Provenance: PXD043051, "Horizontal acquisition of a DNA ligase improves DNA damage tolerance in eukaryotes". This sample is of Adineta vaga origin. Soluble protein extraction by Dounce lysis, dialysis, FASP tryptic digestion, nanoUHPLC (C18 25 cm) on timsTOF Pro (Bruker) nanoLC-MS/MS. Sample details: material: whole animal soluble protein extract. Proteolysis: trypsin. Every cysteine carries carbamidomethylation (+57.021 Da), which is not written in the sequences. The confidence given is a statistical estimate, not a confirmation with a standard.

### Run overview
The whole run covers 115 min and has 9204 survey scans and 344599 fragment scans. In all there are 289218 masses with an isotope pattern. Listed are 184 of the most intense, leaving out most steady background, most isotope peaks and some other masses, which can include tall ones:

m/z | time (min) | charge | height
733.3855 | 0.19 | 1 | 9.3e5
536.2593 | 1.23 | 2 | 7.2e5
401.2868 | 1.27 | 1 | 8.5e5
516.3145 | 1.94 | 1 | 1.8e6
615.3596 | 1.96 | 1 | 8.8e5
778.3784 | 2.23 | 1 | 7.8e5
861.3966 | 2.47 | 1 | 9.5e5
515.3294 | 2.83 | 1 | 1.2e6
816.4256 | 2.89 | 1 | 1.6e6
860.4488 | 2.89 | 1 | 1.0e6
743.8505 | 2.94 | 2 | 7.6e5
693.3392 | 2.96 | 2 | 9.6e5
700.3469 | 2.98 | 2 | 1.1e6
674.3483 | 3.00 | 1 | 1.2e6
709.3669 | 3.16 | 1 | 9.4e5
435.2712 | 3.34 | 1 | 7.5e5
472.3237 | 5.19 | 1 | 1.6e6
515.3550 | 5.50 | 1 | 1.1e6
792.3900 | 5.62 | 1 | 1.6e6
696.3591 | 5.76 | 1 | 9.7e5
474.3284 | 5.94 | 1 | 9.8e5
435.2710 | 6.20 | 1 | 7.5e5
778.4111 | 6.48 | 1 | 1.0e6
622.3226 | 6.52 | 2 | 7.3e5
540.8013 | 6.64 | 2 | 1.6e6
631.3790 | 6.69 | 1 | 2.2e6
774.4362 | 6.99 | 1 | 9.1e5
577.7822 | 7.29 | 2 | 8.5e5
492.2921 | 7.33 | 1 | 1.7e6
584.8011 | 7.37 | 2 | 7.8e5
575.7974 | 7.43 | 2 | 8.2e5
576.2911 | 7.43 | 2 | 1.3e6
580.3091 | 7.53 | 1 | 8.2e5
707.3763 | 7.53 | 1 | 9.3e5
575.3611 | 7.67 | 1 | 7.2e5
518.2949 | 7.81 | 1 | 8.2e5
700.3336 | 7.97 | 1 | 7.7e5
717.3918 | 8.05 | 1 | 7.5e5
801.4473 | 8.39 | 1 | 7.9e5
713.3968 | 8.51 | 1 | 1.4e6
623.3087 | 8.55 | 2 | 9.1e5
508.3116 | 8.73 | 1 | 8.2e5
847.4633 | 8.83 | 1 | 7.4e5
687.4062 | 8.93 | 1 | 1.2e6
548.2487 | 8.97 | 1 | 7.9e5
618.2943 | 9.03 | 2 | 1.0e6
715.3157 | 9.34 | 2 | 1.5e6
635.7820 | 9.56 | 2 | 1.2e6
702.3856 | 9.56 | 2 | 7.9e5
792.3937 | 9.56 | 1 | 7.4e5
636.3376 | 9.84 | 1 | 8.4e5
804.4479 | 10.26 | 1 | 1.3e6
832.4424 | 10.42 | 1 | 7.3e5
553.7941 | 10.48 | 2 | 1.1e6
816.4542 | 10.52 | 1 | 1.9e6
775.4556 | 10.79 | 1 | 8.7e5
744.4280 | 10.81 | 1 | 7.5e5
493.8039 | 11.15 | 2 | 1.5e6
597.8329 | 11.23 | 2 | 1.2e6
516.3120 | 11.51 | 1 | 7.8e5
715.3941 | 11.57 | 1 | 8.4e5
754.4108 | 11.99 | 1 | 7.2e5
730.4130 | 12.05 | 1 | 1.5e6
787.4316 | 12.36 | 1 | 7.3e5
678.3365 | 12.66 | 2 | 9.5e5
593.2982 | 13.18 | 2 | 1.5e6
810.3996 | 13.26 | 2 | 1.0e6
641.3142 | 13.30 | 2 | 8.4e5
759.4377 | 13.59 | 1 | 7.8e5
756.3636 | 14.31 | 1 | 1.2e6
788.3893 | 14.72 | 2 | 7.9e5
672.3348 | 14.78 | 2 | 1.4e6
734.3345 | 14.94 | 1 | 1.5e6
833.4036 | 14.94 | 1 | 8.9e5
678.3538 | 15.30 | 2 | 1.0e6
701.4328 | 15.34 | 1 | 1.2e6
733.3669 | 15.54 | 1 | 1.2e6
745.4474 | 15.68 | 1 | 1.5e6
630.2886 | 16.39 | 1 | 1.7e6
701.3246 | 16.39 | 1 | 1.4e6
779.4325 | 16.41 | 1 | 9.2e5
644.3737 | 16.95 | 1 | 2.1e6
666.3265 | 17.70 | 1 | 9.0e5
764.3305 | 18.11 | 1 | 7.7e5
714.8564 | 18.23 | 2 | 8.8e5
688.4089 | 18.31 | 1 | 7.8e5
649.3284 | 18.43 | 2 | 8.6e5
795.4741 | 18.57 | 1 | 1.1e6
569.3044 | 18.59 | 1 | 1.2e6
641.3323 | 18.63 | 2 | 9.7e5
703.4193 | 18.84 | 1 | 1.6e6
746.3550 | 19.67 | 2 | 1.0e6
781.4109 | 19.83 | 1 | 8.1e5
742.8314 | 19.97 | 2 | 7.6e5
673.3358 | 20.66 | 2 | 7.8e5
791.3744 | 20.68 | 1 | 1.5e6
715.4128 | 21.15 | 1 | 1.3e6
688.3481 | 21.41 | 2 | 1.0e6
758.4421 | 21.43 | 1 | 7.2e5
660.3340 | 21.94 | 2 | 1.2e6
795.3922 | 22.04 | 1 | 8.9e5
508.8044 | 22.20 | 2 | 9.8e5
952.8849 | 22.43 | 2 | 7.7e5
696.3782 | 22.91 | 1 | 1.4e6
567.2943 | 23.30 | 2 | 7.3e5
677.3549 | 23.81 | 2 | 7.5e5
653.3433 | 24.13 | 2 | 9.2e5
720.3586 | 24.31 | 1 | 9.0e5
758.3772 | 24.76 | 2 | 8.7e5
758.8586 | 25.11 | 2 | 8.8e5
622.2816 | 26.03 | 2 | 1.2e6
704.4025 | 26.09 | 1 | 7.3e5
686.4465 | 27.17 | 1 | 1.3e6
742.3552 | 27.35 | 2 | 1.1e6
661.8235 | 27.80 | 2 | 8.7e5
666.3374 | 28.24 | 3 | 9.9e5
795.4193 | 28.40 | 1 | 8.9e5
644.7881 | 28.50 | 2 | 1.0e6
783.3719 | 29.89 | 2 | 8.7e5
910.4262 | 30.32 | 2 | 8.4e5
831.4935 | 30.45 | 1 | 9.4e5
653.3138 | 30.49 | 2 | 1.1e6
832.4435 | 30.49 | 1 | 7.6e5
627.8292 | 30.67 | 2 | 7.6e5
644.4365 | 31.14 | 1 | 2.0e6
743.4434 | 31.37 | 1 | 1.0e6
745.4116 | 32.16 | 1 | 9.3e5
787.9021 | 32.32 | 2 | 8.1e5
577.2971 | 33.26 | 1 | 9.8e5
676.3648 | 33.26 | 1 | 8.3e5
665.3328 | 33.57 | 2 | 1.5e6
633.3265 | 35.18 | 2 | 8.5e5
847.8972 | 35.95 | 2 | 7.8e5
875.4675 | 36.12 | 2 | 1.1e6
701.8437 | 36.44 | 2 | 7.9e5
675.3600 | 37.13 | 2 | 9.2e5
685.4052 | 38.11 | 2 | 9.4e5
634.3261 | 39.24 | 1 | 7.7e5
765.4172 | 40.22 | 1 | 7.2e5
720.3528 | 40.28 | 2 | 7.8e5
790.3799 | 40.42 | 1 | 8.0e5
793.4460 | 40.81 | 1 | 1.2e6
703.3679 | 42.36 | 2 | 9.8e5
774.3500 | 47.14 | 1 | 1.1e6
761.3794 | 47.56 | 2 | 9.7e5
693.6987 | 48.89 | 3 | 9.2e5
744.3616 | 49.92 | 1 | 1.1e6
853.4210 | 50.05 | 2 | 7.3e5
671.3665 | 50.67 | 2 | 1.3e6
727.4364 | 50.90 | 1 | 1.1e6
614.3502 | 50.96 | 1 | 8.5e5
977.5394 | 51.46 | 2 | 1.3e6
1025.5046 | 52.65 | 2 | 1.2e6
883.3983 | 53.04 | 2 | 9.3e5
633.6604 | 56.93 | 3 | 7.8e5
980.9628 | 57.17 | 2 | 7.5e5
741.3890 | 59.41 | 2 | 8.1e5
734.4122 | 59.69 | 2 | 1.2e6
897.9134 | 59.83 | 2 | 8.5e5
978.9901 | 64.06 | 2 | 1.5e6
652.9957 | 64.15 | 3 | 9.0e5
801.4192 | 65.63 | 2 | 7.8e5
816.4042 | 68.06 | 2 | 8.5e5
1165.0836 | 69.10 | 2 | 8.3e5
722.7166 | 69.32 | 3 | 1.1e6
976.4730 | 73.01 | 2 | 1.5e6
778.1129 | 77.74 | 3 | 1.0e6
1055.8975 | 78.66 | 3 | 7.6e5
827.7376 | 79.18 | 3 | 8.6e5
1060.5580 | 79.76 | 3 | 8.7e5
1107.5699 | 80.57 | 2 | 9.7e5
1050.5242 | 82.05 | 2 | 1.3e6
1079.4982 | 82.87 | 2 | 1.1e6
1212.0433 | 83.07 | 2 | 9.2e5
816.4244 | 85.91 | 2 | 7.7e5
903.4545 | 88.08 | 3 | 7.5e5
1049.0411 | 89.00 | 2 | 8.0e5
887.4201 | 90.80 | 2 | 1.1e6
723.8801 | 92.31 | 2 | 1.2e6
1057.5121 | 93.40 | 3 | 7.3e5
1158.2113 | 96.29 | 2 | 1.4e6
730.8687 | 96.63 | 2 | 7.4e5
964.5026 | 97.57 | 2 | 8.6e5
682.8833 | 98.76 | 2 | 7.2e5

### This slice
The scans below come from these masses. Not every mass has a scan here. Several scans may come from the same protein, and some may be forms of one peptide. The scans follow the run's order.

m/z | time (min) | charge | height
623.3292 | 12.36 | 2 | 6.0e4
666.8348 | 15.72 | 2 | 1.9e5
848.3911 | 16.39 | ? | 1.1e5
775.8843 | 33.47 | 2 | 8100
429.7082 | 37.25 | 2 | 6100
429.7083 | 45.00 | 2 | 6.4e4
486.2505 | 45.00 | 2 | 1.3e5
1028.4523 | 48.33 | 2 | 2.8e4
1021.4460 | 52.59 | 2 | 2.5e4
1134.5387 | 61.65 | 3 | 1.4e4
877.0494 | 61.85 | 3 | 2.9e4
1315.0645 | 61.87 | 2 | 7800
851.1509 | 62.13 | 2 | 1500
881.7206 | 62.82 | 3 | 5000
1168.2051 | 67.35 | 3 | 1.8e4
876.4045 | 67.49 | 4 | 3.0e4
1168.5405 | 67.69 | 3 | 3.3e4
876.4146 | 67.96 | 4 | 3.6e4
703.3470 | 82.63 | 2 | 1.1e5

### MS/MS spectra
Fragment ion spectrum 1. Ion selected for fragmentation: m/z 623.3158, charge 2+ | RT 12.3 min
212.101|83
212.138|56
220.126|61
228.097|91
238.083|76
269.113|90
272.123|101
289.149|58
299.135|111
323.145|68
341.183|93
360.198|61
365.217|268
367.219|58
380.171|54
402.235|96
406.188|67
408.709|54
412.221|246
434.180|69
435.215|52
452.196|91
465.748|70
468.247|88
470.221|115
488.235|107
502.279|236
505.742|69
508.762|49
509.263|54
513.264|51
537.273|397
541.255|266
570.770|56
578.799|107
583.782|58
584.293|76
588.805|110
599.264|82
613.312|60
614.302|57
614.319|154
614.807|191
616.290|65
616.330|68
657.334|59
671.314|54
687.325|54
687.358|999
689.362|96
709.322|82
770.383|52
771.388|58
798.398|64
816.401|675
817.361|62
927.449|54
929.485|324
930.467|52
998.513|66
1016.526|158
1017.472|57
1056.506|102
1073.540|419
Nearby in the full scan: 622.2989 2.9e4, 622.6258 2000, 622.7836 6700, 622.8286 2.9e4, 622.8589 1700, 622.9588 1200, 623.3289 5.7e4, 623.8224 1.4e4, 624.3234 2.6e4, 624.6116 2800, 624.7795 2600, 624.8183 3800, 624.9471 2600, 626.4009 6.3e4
Peptide: ATGSLEGQHFAK (prob. 99%)
From: Peptidase C1A papain C-terminal domain-containing protein (XAT740_LOCUS38536, A0A815RQ64, Adineta ricciae)
Peak labels: 365.22 y3, 502.28 y4, 687.36 y6, 816.40 y7, 929.49 y8, 1016.53 y9, 508.76 y9++, 1073.54 y10, 537.27 y10++, 616.29 b7, 613.31 y5-NH3, 998.51 y9-H2O, 1056.51 y10-NH3, 212.10 b3-H2O, 299.14 b4-H2O, 412.22 b5-H2O, 505.74 b10-H2O++, 614.81 precursor-NH3++, 323.15 internal GQH, 509.26 y9++ isotope

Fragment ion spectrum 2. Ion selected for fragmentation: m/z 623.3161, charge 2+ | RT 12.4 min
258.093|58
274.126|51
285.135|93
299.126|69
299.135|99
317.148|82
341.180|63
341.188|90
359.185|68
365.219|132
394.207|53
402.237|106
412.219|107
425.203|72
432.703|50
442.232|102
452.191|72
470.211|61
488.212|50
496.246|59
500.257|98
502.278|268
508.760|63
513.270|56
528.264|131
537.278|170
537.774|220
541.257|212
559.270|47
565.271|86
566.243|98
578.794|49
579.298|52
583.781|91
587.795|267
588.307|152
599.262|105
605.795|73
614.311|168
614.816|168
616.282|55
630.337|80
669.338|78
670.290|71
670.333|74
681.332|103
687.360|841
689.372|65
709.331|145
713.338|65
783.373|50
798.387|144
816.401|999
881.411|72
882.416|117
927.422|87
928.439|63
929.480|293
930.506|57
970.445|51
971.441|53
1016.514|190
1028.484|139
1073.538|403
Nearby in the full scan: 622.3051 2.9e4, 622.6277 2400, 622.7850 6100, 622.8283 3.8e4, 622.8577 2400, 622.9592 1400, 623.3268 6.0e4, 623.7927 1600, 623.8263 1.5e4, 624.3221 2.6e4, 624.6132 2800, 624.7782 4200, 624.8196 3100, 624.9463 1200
Same precursor as scan 1 and at about the same time. Shared peaks include scan 1's y4, y6, y7, y8, y9, y9++, y10 and y10++.
Peptide: ATGSLEGQHFAK (prob. 99%)
From: Peptidase C1A papain C-terminal domain-containing protein (XAT740_LOCUS38536, A0A815RQ64, Adineta ricciae)
Peak labels: 365.22 y3, 502.28 y4, 630.34 y5, 687.36 y6, 816.40 y7, 929.48 y8, 1016.51 y9, 508.76 y9++, 1073.54 y10, 537.28 y10++, 587.80 y11++, 317.15 b4, 559.27 b6, 881.41 b9, 1028.48 b10, 670.33 y6-NH3, 798.39 y7-H2O, 500.26 y9-NH3++, 528.26 y10-H2O++, 578.79 y11-H2O++, 299.14 b4-H2O, 412.22 b5-H2O, 541.26 b6-H2O, 432.70 b9-NH3++, 614.31 precursor-H2O++, 285.14 internal HF, 452.19 internal EGQH, 537.77 y10++ isotope, 579.30 y11-H2O++ isotope, 614.82 precursor-H2O++ isotope

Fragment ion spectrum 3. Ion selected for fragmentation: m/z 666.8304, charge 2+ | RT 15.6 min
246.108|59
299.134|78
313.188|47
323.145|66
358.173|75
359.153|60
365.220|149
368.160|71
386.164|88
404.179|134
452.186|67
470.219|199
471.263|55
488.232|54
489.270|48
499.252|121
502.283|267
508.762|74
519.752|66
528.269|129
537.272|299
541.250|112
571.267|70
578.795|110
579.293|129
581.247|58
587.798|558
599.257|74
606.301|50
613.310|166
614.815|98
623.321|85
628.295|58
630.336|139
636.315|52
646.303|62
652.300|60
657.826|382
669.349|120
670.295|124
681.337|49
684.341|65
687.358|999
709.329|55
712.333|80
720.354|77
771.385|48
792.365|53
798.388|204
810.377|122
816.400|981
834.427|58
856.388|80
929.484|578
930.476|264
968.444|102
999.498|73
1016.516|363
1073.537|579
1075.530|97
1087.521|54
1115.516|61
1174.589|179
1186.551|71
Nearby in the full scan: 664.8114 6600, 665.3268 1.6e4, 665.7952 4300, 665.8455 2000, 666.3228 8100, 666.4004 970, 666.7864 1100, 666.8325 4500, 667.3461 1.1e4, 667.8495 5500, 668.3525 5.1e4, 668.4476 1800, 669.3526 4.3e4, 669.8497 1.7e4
Against scan 2, the neutral mass is about 87.03 Da heavier. Shared peaks include scan 2's y6, y7, y8, y9, y9++, y10, y10++ and y11++. Moved by the same mass: scan 2's b4 to 404.18 (b5 here), b6 to 646.30 (b7 here), b9 to 968.44 (b10 here), b10 to 1115.52 (b11 here).
Peptide: SATGSLEGQHFAK (prob. 99%)
From: Peptidase C1A papain C-terminal domain-containing protein (XAT740_LOCUS38536, A0A815RQ64, Adineta ricciae)
Peak labels: 365.22 y3, 502.28 y4, 630.34 y5, 687.36 y6, 816.40 y7, 929.48 y8, 1016.52 y9, 508.76 y9++, 1073.54 y10, 537.27 y10++, 1174.59 y11, 587.80 y11++, 623.32 y12++, 404.18 b5, 646.30 b7, 968.44 b10, 1115.52 b11, 1186.55 b12, 613.31 y5-NH3, 798.39 y7-H2O, 999.50 y9-NH3, 528.27 y10-H2O++, 578.80 y11-H2O++, 299.13 b4-H2O, 386.16 b5-H2O, 499.25 b6-H2O, 628.30 b7-H2O, 1087.52 a11, 657.83 precursor-H2O++, 246.11 internal TGS, 323.15 internal GQH, 452.19 internal EGQH, 470.22 internal GQHF, 579.29 y11-H2O++ isotope

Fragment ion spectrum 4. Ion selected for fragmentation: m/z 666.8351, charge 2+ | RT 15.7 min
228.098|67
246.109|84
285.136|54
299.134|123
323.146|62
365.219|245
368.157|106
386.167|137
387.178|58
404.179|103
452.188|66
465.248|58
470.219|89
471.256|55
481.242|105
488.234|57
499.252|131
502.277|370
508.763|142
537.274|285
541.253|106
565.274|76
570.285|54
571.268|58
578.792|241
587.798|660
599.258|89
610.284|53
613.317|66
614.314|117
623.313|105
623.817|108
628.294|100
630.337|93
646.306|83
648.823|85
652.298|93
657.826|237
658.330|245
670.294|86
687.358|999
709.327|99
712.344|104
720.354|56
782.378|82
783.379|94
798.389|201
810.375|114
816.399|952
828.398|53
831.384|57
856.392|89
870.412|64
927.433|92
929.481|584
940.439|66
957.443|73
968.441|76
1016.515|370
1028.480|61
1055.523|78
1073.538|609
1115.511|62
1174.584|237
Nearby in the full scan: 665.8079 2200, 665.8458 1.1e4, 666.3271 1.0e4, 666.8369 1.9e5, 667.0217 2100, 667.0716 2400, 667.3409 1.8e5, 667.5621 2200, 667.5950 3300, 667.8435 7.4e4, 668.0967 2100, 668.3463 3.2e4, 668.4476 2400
The same precursor as scan 3 and at about the same time. The peaks in common include scan 3's y8, y9, y9++, y10, y10++, y11, y11++ and y12++.
Peptide: SATGSLEGQHFAK (prob. 99%)
From: Peptidase C1A papain C-terminal domain-containing protein (XAT740_LOCUS38536, A0A815RQ64, Adineta ricciae)
Peak labels: 365.22 y3, 502.28 y4, 630.34 y5, 687.36 y6, 816.40 y7, 929.48 y8, 465.25 y8++, 1016.52 y9, 508.76 y9++, 1073.54 y10, 537.27 y10++, 1174.58 y11, 587.80 y11++, 623.31 y12++, 404.18 b5, 646.31 b7, 831.38 b9, 968.44 b10, 1115.51 b11, 798.39 y7-H2O, 1055.52 y10-H2O, 578.79 y11-H2O++, 614.31 y12-H2O++, 299.13 b4-H2O, 386.17 b5-H2O, 499.25 b6-H2O, 628.29 b7-H2O, 657.83 precursor-H2O++, 228.10 internal TGS-H2O, 246.11 internal TGS, 285.14 internal HF, 323.15 internal GQH, 452.19 internal EGQH, 470.22 internal GQHF, 623.82 y12++ isotope, 658.33 precursor-H2O++ isotope

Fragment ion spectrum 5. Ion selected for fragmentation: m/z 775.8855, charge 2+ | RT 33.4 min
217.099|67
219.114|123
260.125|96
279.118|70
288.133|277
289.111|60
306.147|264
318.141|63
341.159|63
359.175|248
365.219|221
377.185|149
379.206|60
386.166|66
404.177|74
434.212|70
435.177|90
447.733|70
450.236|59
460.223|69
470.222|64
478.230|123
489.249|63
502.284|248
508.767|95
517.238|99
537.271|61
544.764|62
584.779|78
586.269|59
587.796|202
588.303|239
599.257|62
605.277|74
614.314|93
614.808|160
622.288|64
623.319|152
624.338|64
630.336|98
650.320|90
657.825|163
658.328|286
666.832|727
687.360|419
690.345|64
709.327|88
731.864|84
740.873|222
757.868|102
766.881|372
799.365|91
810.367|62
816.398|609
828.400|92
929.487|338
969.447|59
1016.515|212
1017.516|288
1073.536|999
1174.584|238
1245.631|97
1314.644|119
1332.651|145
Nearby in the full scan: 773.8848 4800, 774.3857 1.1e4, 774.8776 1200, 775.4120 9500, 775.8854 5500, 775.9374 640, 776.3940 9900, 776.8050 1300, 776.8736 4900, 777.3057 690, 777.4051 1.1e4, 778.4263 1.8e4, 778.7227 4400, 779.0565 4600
Relative to scan 4, the neutral mass is about 218.10 Da heavier. The peaks in common include scan 4's y8, y9, y9++, y10, y10++, y11, y11++ and y12++. Moved by the same mass: that scan's b5 to 622.29 (b7 here).
Peptide: AFSATGSLEGQHFAK (prob. 99%)
From: Peptidase C1A papain C-terminal domain-containing protein (XAT740_LOCUS38536, A0A815RQ64, Adineta ricciae)
Peak labels: 365.22 y3, 502.28 y4, 630.34 y5, 687.36 y6, 816.40 y7, 929.49 y8, 1016.52 y9, 508.77 y9++, 1073.54 y10, 537.27 y10++, 1174.58 y11, 587.80 y11++, 1245.63 y12, 623.32 y12++, 1332.65 y13, 666.83 y13++, 219.11 b2, 306.15 b3, 377.19 b4, 478.23 b5, 622.29 b7, 799.37 y7-NH3, 614.31 y12-H2O++, 614.81 y12-NH3++, 1314.64 y13-H2O, 657.83 y13-H2O++, 658.33 y13-NH3++, 731.86 y14-NH3++, 288.13 b3-H2O, 359.18 b4-H2O, 460.22 b5-H2O, 517.24 b6-H2O, 584.78 b12-H2O++, 450.24 a5, 766.88 precursor-H2O++, 260.13 internal SAT, 588.30 y11++ isotope

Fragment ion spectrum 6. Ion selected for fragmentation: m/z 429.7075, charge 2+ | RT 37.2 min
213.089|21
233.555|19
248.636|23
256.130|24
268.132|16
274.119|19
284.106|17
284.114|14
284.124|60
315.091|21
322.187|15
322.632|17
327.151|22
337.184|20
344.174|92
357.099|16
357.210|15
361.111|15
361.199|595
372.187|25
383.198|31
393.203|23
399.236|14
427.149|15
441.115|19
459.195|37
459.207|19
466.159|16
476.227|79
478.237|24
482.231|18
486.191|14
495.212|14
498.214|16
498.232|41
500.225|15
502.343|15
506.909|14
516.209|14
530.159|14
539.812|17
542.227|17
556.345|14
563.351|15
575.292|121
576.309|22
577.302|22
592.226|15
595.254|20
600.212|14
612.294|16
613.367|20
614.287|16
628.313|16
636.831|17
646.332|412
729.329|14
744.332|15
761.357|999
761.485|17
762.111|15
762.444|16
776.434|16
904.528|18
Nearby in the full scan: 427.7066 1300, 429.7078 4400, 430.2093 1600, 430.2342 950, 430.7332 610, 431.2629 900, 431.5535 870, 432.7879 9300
Peptide: PDAVDWR (prob. 99%)
From: Peptidase C1A papain C-terminal domain-containing protein (XAT740_LOCUS38536, A0A815RQ64, Adineta ricciae)
Peak labels: 361.20 y2, 476.23 y3, 575.29 y4, 646.33 y5, 761.36 y6, 213.09 b2, 284.12 b3, 383.20 b4, 498.21 b5, 344.17 y2-NH3, 459.20 y3-NH3, 628.31 y5-H2O, 744.33 y6-NH3, 256.13 a3

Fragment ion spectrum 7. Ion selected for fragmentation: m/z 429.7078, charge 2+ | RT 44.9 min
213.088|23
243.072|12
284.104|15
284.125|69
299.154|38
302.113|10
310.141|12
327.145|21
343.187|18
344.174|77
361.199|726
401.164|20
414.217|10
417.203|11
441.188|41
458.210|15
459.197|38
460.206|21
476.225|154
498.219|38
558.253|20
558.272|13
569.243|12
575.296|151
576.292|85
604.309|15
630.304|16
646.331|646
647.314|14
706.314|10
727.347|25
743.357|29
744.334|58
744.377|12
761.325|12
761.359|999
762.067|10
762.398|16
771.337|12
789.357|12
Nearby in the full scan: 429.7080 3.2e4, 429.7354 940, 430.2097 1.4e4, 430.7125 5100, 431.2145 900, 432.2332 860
Same precursor as scan 6, but 8 min later. Shared peaks include scan 6's b2, b3, b5, y2, y3, y4, y5 and y6.
Peptide: PDAVDWR (prob. 99%)
From: Peptidase C1A papain C-terminal domain-containing protein (XAT740_LOCUS38536, A0A815RQ64, Adineta ricciae)
Peak labels: 361.20 y2, 476.23 y3, 575.30 y4, 646.33 y5, 761.36 y6, 213.09 b2, 284.13 b3, 498.22 b5, 343.19 y2-H2O, 344.17 y2-NH3, 458.21 y3-H2O, 459.20 y3-NH3, 558.27 y4-NH3, 743.36 y6-H2O, 744.33 y6-NH3, 302.11 internal DW, 401.16 internal DAVD

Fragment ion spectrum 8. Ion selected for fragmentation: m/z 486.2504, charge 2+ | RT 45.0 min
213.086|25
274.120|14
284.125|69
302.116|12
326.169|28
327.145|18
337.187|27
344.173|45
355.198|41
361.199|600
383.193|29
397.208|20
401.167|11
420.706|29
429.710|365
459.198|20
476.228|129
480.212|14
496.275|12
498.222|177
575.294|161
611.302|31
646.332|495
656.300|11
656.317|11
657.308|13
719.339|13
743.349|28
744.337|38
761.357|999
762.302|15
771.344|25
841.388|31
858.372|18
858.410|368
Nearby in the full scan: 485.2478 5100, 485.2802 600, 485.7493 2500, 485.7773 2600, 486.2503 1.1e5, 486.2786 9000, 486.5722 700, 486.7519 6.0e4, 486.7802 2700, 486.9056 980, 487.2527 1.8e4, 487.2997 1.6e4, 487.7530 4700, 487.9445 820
Peptide: IPDAVDWR (prob. 50%) / LPDAVDWR (prob. 50%)
From: Peptidase C1A papain C-terminal domain-containing protein (XAT740_LOCUS38536, A0A815RQ64, Adineta ricciae)
Peak labels (best match): 361.20 y2, 476.23 y3, 575.29 y4, 646.33 y5, 761.36 y6, 858.41 y7, 429.71 y7++, 326.17 b3, 397.21 b4, 496.28 b5, 611.30 b6, 344.17 y2-NH3, 459.20 y3-NH3, 743.35 y6-H2O, 744.34 y6-NH3, 841.39 y7-NH3, 420.71 y7-H2O++, 213.09 internal PD, 274.12 internal DW-CO, 284.13 internal PDA, 302.12 internal DW, 383.19 internal PDAV, 401.17 internal DAVD, 498.22 internal PDAVD

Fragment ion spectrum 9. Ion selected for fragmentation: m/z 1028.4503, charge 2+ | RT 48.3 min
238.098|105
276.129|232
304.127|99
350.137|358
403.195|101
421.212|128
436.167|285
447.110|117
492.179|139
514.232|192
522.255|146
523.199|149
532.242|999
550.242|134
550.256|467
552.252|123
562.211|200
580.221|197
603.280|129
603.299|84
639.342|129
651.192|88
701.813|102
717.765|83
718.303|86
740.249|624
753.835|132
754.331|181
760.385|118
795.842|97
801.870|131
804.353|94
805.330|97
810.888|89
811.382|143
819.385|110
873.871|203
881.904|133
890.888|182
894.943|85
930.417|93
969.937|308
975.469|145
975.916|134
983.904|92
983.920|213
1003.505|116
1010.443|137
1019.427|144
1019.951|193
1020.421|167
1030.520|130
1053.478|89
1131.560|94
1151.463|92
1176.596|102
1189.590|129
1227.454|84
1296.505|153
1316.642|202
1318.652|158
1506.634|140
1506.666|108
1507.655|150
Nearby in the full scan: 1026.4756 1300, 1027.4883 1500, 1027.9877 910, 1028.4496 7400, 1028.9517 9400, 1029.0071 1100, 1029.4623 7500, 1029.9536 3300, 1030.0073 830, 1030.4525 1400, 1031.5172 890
Peptide: EGYVTPIKDQGQCGSCWA (prob. 99%)
From: a variant or close relative of Peptidase C1A papain C-terminal domain-containing protein (XAT740_LOCUS38536, A0A815RQ64, Adineta ricciae)
Peak labels: 436.17 y3, 523.20 y4, 580.22 y5, 740.25 y6, 1296.51 y11, 1506.63 y13, 753.84 y13++, 804.35 y14++, 350.14 b3, 550.26 b5, 760.39 b7, 1003.51 b9, 1131.56 b10, 1316.64 b12, 890.89 b16++, 983.92 b17++, 562.21 y5-H2O, 795.84 y14-NH3++, 532.24 b5-H2O, 801.87 b15-H2O++, 522.26 a5, 1019.43 precursor-H2O++, 1019.95 precursor-NH3++, 421.21 internal GYVT, 754.33 y13++ isotope

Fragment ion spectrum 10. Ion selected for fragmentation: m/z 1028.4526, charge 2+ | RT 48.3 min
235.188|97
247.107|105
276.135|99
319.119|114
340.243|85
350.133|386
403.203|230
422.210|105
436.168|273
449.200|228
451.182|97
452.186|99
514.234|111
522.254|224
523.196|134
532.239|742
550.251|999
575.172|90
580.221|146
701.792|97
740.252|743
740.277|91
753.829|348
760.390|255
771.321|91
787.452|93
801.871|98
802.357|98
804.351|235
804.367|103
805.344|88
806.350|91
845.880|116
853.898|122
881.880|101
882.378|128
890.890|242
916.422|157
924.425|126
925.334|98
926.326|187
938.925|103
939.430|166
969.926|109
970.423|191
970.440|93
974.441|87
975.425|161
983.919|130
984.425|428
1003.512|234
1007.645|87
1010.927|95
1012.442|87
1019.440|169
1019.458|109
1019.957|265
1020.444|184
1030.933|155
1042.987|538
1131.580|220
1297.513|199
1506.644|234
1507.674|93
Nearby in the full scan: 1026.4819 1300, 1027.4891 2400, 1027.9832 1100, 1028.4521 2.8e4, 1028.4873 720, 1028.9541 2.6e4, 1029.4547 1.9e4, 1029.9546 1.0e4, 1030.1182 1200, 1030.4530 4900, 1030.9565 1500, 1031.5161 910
The same precursor as scan 9 and at about the same time. Recurring here: scan 9's b17++, y3, y4, y5, y6, y13, y13++ and y14++.
Peptide: EGYVTPIKDQGQCGSCWA (prob. 99%)
From: a variant or close relative of Peptidase C1A papain C-terminal domain-containing protein (XAT740_LOCUS38536, A0A815RQ64, Adineta ricciae)
Peak labels: 276.14 y2, 436.17 y3, 523.20 y4, 580.22 y5, 740.25 y6, 925.33 y8, 1506.64 y13, 753.83 y13++, 804.35 y14++, 853.90 y15++, 350.13 b3, 449.20 b4, 550.25 b5, 760.39 b7, 1003.51 b9, 1131.58 b10, 890.89 b16++, 983.92 b17++, 532.24 b5-H2O, 801.87 b15-H2O++, 802.36 b15-NH3++, 881.88 b16-H2O++, 882.38 b16-NH3++, 975.43 b17-NH3++, 522.25 a5, 1019.44 precursor-H2O++

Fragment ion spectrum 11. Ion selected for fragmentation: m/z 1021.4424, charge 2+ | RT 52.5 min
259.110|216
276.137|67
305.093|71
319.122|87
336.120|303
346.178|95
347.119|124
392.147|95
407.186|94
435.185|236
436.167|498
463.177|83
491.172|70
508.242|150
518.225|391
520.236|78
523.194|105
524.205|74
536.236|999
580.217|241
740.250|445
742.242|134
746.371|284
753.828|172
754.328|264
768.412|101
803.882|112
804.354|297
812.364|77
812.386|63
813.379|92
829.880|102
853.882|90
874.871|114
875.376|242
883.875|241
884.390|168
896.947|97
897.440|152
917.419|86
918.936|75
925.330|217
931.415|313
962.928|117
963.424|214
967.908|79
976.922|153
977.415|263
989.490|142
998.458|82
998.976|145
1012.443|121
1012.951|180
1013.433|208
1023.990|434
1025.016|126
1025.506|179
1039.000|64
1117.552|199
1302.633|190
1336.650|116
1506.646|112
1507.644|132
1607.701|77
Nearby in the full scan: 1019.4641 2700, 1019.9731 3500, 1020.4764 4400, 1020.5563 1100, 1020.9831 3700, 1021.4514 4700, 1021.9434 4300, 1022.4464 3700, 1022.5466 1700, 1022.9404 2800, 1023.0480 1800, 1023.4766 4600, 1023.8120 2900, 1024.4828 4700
Peptide: EGYVTPVKDQGQCGSCWA (prob. 99%)
From: Peptidase C1A papain C-terminal domain-containing protein (XAT740_LOCUS38536, A0A815RQ64, Adineta ricciae)
Peak labels: 276.14 y2, 436.17 y3, 523.19 y4, 580.22 y5, 740.25 y6, 925.33 y8, 746.37 b7, 989.49 b9, 1117.55 b10, 1302.63 b12, 883.88 b16++, 976.92 b17++, 874.87 b16-H2O++, 967.91 b17-H2O++, 1012.44 precursor-H2O++, 305.09 internal CGS, 491.17 internal GSCW, 977.42 b17++ isotope, 1012.95 precursor-H2O++ isotope

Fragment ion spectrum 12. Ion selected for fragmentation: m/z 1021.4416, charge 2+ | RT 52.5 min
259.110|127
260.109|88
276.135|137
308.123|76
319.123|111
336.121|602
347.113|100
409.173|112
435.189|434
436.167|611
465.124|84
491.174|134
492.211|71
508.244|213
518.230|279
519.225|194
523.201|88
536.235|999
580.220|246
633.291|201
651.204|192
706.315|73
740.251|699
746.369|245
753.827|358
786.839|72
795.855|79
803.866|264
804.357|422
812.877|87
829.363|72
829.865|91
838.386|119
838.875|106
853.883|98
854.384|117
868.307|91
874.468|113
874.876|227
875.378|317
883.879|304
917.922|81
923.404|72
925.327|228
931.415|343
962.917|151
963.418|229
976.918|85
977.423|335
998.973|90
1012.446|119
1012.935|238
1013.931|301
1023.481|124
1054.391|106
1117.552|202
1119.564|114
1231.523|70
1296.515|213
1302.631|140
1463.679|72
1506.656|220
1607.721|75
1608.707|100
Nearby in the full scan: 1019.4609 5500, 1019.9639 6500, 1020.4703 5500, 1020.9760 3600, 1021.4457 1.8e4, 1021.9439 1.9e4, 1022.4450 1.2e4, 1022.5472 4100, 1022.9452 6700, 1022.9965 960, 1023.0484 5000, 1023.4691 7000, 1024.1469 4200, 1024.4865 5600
The same precursor as scan 11 and at about the same time. The peaks in common include that scan's b16++, b17++, y2, y3, y4, y5, y6 and y8.
Peptide: EGYVTPVKDQGQCGSCWA (prob. 99%)
From: Peptidase C1A papain C-terminal domain-containing protein (XAT740_LOCUS38536, A0A815RQ64, Adineta ricciae)
Peak labels: 276.14 y2, 436.17 y3, 523.20 y4, 580.22 y5, 740.25 y6, 868.31 y7, 925.33 y8, 1296.52 y11, 746.37 b7, 874.47 b8, 1117.55 b10, 1302.63 b12, 803.87 b15++, 883.88 b16++, 976.92 b17++, 874.88 b16-H2O++, 875.38 b16-NH3++, 1012.45 precursor-H2O++, 1012.94 precursor-NH3++, 465.12 internal CGSC, 491.17 internal GSCW

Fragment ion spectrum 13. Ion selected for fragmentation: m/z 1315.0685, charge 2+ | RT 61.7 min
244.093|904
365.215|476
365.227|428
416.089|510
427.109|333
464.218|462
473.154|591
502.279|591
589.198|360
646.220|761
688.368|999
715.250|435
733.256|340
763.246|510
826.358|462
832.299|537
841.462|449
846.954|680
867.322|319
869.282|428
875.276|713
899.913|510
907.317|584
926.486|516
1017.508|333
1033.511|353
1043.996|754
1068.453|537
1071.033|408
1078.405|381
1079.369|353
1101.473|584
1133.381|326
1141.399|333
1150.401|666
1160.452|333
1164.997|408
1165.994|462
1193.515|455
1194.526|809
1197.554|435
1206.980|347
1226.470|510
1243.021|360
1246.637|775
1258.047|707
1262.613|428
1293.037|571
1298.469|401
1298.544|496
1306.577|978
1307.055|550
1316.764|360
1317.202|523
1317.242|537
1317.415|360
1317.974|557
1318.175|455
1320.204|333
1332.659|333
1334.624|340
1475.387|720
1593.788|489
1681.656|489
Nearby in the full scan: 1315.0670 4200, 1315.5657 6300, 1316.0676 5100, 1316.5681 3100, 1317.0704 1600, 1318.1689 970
Relative to scan 5, the neutral mass is about 1078.37 Da heavier. Recurring here: that scan's y3, y4 and y13.
Peptide: DQGQCGSCWAFSATGSLEGQHFAK (prob. 90%)
From: Peptidase C1A papain C-terminal domain-containing protein (XAT740_LOCUS38536, A0A815RQ64, Adineta ricciae)
Peak labels: 365.22 y3, 502.28 y4, 1332.66 y13, 1165.00 y21++, 1193.52 y22++, 244.09 b2, 589.20 b5, 646.22 b6, 733.26 b7, 1079.37 b9, 1150.40 b10, 715.25 b7-H2O, 875.28 b8-H2O, 1133.38 b10-NH3

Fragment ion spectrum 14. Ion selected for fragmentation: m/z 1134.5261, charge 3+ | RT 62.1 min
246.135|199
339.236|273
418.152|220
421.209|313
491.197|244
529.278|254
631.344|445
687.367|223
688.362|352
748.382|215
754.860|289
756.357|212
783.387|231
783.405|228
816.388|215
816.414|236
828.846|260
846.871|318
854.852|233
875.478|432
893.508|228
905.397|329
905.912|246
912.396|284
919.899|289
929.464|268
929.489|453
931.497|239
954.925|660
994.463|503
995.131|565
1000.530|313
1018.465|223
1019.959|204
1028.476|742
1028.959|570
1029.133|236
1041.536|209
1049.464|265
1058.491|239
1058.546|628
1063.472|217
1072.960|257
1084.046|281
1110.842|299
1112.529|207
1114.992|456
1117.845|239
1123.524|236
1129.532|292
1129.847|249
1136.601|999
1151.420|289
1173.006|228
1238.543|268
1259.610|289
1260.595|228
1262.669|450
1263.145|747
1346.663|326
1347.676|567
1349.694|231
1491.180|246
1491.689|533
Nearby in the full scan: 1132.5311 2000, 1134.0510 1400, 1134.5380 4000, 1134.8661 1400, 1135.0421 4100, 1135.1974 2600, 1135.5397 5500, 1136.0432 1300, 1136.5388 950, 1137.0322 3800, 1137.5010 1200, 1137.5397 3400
Peptide: none found

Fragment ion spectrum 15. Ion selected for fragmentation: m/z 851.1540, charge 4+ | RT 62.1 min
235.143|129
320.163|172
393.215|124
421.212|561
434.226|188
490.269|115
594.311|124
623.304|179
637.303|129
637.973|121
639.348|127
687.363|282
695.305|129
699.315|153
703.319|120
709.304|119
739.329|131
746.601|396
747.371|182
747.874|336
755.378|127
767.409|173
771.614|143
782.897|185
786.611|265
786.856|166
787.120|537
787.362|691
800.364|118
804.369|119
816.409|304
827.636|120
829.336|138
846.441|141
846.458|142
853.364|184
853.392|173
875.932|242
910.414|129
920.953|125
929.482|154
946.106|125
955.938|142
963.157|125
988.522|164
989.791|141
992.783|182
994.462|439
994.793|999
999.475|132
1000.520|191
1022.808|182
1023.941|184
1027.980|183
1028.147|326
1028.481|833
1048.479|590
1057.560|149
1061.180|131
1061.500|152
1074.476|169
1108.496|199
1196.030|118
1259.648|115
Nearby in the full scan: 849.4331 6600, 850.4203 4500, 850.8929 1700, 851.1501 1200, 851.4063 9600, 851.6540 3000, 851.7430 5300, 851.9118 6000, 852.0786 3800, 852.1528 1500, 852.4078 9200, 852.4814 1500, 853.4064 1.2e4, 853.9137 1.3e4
Peptide: unassigned

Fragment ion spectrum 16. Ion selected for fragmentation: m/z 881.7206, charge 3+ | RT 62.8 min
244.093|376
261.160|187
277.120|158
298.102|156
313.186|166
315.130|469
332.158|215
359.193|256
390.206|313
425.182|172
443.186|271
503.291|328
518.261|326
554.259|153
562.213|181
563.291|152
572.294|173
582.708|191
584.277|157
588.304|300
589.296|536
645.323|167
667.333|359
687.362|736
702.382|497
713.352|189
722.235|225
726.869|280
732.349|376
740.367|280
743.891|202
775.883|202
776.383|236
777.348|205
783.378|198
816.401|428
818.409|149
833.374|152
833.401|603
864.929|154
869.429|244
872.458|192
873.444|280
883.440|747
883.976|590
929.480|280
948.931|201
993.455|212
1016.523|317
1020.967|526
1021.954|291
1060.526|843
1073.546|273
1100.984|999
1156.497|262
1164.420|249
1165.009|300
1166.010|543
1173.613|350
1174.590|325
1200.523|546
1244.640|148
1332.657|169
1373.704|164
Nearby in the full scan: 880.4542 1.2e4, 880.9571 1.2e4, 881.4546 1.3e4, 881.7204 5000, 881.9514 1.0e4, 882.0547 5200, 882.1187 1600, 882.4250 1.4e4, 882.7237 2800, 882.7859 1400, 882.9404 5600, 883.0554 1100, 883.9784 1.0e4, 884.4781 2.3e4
Peptide: no peptide assigned

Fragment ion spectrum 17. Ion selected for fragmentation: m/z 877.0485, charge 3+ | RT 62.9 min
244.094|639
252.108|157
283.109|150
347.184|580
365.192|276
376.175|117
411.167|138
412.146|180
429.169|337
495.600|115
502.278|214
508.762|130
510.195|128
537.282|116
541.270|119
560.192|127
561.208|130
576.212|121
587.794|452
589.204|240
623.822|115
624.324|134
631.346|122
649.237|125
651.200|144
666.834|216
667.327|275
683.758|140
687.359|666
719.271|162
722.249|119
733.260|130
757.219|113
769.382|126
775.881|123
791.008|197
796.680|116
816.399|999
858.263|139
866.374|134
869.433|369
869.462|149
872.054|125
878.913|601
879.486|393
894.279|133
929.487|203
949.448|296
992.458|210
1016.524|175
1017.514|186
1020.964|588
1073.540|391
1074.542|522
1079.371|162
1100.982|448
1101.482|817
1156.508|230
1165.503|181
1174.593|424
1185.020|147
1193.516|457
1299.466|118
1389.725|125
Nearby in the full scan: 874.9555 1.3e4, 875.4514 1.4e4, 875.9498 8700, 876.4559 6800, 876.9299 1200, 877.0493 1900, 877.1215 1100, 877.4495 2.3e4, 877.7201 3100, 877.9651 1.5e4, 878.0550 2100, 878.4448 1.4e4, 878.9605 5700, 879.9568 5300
The same neutral mass as scan 13, at another charge. Shared peaks include scan 13's b2, b5, b7, b9, y4 and y22++.
Peptide: DQGQCGSCWAFSATGSLEGQHFAK (prob. 99%)
From: Peptidase C1A papain C-terminal domain-containing protein (XAT740_LOCUS38536, A0A815RQ64, Adineta ricciae)
Peak labels: 502.28 y4, 687.36 y6, 816.40 y7, 929.49 y8, 1016.52 y9, 508.76 y9++, 1073.54 y10, 1174.59 y11, 587.79 y11++, 666.83 y13++, 775.88 y15++, 992.46 y18++, 1020.96 y19++, 1100.98 y20++, 1193.52 y22++, 244.09 b2, 429.17 b4, 589.20 b5, 733.26 b7, 1079.37 b9, 1156.51 y21-NH3++, 1185.02 y22-NH3++, 283.11 b3-H2O, 411.17 b4-H2O, 412.15 b4-NH3, 561.21 a5, 1074.54 y10 isotope, 1101.48 y20++ isotope

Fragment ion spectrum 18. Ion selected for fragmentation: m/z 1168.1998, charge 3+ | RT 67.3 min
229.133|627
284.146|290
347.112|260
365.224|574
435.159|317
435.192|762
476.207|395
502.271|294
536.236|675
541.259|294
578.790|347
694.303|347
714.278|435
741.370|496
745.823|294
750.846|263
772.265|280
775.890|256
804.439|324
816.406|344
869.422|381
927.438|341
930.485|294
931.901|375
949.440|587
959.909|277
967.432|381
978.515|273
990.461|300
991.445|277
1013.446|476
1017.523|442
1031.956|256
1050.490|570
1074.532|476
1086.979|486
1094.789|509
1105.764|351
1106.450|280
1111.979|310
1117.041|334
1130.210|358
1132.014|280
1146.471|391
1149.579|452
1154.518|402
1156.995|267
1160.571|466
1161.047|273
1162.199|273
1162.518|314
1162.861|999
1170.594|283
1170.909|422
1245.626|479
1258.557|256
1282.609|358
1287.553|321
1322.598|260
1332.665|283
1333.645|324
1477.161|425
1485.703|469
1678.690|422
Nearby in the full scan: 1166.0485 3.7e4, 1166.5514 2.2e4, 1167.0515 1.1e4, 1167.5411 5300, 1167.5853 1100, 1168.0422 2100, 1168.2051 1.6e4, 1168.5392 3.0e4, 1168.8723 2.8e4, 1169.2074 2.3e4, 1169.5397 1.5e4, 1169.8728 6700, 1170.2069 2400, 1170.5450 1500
Compared with scan 17, this peptide measures about 873.45 Da heavier. The peaks in common include that scan's y4, y7 and y15++.
Peptide: EGYVTPVKDQGQCGSCWAFSATGSLEGQHFAK (prob. 90%)
From: Peptidase C1A papain C-terminal domain-containing protein (XAT740_LOCUS38536, A0A815RQ64, Adineta ricciae)
Peak labels: 365.22 y3, 502.27 y4, 816.41 y7, 1245.63 y12, 1332.67 y13, 775.89 y15++, 1477.16 y27++, 1287.55 b24++, 578.79 b11-H2O++, 1162.20 precursor-H2O+++, 1162.52 precursor-NH3+++, 1162.86 precursor-NH3+++ isotope

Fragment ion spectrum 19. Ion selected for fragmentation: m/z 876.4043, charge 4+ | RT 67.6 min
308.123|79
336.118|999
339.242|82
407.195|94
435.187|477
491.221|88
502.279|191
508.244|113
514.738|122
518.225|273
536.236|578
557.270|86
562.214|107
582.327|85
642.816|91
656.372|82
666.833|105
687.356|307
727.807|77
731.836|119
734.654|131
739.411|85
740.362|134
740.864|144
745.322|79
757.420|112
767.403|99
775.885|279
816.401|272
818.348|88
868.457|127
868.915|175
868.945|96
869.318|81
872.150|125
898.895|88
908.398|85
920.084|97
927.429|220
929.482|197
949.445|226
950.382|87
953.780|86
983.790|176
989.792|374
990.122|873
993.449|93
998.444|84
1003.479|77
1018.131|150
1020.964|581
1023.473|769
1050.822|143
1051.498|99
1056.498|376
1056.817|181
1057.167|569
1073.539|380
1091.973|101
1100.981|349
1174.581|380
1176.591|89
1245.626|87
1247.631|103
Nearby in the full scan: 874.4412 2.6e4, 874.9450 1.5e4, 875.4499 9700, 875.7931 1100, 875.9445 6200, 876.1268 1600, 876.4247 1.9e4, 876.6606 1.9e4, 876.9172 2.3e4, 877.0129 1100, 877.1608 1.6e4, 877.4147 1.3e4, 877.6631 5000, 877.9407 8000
The same neutral mass as scan 18, in a different charge state and at about the same time. Shared peaks include that scan's y4, y7, y12 and y15++.
Peptide: EGYVTPVKDQGQCGSCWAFSATGSLEGQHFAK (prob. 90%)
From: Peptidase C1A papain C-terminal domain-containing protein (XAT740_LOCUS38536, A0A815RQ64, Adineta ricciae)
Peak labels: 502.28 y4, 687.36 y6, 816.40 y7, 929.48 y8, 1073.54 y10, 1245.63 y12, 666.83 y13++, 740.36 y14++, 775.89 y15++, 868.92 y16++, 1020.96 y19++, 1100.98 y20++, 1174.58 b11, 731.84 b13++, 1056.50 y10-NH3, 1091.97 y20-H2O++, 642.82 b12-H2O++, 872.15 precursor-NH3++++, 407.20 internal FSAT, 740.86 y14++ isotope

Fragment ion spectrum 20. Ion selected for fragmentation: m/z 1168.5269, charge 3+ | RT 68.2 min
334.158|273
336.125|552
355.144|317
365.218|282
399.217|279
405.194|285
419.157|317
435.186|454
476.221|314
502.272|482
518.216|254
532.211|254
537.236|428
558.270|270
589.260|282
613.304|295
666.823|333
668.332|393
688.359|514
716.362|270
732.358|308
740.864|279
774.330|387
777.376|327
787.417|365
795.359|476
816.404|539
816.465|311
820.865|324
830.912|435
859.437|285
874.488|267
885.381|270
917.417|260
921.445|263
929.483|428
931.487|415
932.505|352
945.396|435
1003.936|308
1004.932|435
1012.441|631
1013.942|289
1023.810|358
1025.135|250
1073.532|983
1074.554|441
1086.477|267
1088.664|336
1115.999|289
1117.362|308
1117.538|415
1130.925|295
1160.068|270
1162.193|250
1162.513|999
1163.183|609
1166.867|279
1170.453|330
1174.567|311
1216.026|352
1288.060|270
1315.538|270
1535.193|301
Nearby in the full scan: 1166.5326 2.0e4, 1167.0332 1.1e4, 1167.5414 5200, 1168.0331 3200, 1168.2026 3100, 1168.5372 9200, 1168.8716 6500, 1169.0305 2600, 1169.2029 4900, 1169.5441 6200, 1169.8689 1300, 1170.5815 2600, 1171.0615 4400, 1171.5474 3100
Peptide: EGYVTPVKDQGQCGSCWAFSATGSLEGQHFAK via the M+1 peak (prob. 30%) / EGYVTPVKDQGQ(deam)CGSCWAFSATGSLEGQHFAK (prob. 30%) / EGYVTPVKDQ(deam)GQCGSCWAFSATGSLEGQHFAK (prob. 10%)
From: Peptidase C1A papain C-terminal domain-containing protein (XAT740_LOCUS38536, A0A815RQ64, Adineta ricciae), if the peptide is right
Peak labels (best match): 365.22 y3, 502.27 y4, 816.40 y7, 929.48 y8, 1073.53 y10, 666.82 y13++, 1117.54 b10, 1174.57 b11, 1012.44 b18++, 613.30 y5-NH3, 795.36 b15-NH3++, 1003.94 b18-NH3++, 1162.19 precursor-H2O+++, 1162.51 precursor-NH3+++

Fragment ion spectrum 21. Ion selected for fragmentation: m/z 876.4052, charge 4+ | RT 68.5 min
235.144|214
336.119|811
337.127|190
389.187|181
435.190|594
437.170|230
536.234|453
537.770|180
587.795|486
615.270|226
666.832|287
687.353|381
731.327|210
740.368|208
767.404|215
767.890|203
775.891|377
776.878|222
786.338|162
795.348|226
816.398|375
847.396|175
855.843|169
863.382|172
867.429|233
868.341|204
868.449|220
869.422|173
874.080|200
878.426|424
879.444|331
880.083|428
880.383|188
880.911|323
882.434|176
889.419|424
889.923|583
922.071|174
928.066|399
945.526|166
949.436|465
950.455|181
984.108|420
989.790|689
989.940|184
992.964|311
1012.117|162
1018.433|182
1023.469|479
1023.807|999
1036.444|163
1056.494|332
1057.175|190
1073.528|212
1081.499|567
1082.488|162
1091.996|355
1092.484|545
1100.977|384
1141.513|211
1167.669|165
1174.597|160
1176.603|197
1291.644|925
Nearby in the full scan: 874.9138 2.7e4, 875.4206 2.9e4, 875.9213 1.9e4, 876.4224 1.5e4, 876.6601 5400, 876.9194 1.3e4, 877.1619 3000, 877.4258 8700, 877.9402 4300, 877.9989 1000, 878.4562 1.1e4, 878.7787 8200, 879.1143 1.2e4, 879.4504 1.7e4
The same precursor as scan 19. The peaks in common include scan 19's y6, y7, y10, y13++, y14++, y15++ and y20++.
Peptide: EGYVTPVKDQGQCGSCWAFSATGSLEGQHFAK (prob. 90%)
From: Peptidase C1A papain C-terminal domain-containing protein (XAT740_LOCUS38536, A0A815RQ64, Adineta ricciae)
Peak labels: 687.35 y6, 816.40 y7, 1073.53 y10, 1174.60 y11, 666.83 y13++, 740.37 y14++, 775.89 y15++, 1100.98 y20++, 587.80 b11++, 1056.49 y10-NH3, 1092.00 y20-H2O++, 1092.48 y20-NH3++, 795.35 b15-NH3++

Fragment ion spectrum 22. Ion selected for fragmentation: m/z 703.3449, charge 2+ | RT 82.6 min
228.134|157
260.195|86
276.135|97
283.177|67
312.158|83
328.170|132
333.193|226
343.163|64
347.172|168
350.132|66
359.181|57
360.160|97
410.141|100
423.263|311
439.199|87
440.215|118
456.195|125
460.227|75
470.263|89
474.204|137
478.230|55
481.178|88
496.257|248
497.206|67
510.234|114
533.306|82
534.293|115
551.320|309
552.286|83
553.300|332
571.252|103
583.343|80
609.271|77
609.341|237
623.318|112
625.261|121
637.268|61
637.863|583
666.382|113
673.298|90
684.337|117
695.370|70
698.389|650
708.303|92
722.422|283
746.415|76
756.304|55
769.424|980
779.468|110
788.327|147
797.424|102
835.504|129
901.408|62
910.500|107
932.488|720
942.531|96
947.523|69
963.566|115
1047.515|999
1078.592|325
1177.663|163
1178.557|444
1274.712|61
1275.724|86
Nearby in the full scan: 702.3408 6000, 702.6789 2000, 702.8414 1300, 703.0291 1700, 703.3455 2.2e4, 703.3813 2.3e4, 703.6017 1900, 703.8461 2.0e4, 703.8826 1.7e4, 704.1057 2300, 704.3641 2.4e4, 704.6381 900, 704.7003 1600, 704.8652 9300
Peptide: GGLMDYAFQYIK (prob. 99%)
From: a variant or close relative of Peptidase C1A papain C-terminal domain-containing protein (XAT740_LOCUS38536, A0A815RQ64, Adineta ricciae)
Peak labels: 260.20 y2, 423.26 y3, 551.32 y4, 698.39 y5, 769.42 y6, 932.49 y7, 1047.52 y8, 1178.56 y9, 228.13 b3, 474.20 b5, 637.27 b6, 708.30 b7, 533.31 y4-H2O, 534.29 y4-NH3, 456.20 b5-H2O, 609.27 a6, 276.14 internal FQ, 347.17 internal AFQ, 360.16 internal LMD, 410.14 internal MDY, 439.20 internal FQY, 481.18 internal MDYA, 497.21 internal DYAF, 510.23 internal YAFQ, 552.29 internal FQYI

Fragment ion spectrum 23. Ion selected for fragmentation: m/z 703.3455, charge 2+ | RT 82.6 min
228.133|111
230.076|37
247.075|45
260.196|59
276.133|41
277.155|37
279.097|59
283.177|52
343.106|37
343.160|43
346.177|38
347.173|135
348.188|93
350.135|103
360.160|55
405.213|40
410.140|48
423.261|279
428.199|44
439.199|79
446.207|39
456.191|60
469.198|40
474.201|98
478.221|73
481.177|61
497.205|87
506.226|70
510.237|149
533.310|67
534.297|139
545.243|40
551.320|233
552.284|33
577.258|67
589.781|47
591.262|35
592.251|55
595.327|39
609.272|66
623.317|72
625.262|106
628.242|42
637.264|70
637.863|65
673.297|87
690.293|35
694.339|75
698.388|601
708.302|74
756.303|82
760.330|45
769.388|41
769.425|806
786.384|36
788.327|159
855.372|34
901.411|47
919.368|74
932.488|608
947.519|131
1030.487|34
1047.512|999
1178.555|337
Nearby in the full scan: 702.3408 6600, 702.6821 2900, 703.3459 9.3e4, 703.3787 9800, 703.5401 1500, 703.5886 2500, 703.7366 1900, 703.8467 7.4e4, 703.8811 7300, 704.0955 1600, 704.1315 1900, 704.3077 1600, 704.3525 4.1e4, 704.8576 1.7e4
The same precursor as scan 22 and at about the same time. The peaks in common include that scan's y2, y3, y4, y5, y6, y7, y8 and y9.
Peptide: GGLMDYAFQYIK (prob. 99%)
From: a variant or close relative of Peptidase C1A papain C-terminal domain-containing protein (XAT740_LOCUS38536, A0A815RQ64, Adineta ricciae)
Peak labels: 260.20 y2, 423.26 y3, 551.32 y4, 698.39 y5, 769.43 y6, 932.49 y7, 1047.51 y8, 1178.56 y9, 589.78 y9++, 228.13 b3, 474.20 b5, 637.26 b6, 708.30 b7, 855.37 b8, 533.31 y4-H2O, 534.30 y4-NH3, 1030.49 y8-NH3, 456.19 b5-H2O, 690.29 b7-H2O, 446.21 a5, 609.27 a6, 694.34 precursor-H2O++, 247.08 internal MD, 276.13 internal FQ, 277.16 internal YI, 279.10 internal DY, 347.17 internal AFQ, 350.14 internal DYA, 360.16 internal LMD, 405.21 internal QYI, 410.14 internal MDY, 439.20 internal FQY, 481.18 internal MDYA, 497.21 internal DYAF, 510.24 internal YAFQ, 552.28 internal FQYI

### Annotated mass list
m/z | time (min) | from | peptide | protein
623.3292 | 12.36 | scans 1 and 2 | ATGSLEGQHFAK | Peptidase C1A papain C-terminal domain-containing protein (A0A815RQ64)
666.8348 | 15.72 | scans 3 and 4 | SATGSLEGQHFAK | Peptidase C1A papain C-terminal domain-containing protein (A0A815RQ64)
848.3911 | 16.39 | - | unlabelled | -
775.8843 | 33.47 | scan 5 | AFSATGSLEGQHFAK | Peptidase C1A papain C-terminal domain-containing protein (A0A815RQ64)
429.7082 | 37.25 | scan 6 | PDAVDWR | Peptidase C1A papain C-terminal domain-containing protein (A0A815RQ64)
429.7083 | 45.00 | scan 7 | PDAVDWR | Peptidase C1A papain C-terminal domain-containing protein (A0A815RQ64)
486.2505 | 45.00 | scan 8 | IPDAVDWR (I or L uncertain) | Peptidase C1A papain C-terminal domain-containing protein (A0A815RQ64)
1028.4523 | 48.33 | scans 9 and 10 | EGYVTPIKDQGQCGSCWA | a variant or close relative of Peptidase C1A papain C-terminal domain-containing protein (A0A815RQ64)
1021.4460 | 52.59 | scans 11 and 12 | EGYVTPVKDQGQCGSCWA | Peptidase C1A papain C-terminal domain-containing protein (A0A815RQ64)
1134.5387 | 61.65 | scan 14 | unlabelled | -
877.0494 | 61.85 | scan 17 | DQGQCGSCWAFSATGSLEGQHFAK | Peptidase C1A papain C-terminal domain-containing protein (A0A815RQ64)
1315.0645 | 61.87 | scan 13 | DQGQCGSCWAFSATGSLEGQHFAK | Peptidase C1A papain C-terminal domain-containing protein (A0A815RQ64)
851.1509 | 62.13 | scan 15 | unlabelled | -
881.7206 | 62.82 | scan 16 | unlabelled | -
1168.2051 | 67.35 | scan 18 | EGYVTPVKDQGQCGSCWAFSATGSLEGQHFAK | Peptidase C1A papain C-terminal domain-containing protein (A0A815RQ64)
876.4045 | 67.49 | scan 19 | EGYVTPVKDQGQCGSCWAFSATGSLEGQHFAK | Peptidase C1A papain C-terminal domain-containing protein (A0A815RQ64)
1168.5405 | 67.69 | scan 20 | EGYVTPVKDQGQCGSCWAFSATGSLEGQHFAK via the M+1 peak (only a guess) | Peptidase C1A papain C-terminal domain-containing protein (A0A815RQ64), if the peptide is right
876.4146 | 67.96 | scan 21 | EGYVTPVKDQGQCGSCWAFSATGSLEGQHFAK | Peptidase C1A papain C-terminal domain-containing protein (A0A815RQ64)
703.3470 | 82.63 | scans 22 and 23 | GGLMDYAFQYIK | a variant or close relative of Peptidase C1A papain C-terminal domain-containing protein (A0A815RQ64)

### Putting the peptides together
- Scans 1, 2, 3, 4, 5, 6, 7, 8, 9, 10, 11, 12, 13, 17, 18, 19, 21, 22 and 23: 10 peptides of Peptidase C1A papain C-terminal domain-containing protein (XAT740_LOCUS38536, A0A815RQ64, Adineta ricciae) or of its close relatives. Scan 20 may belong here too.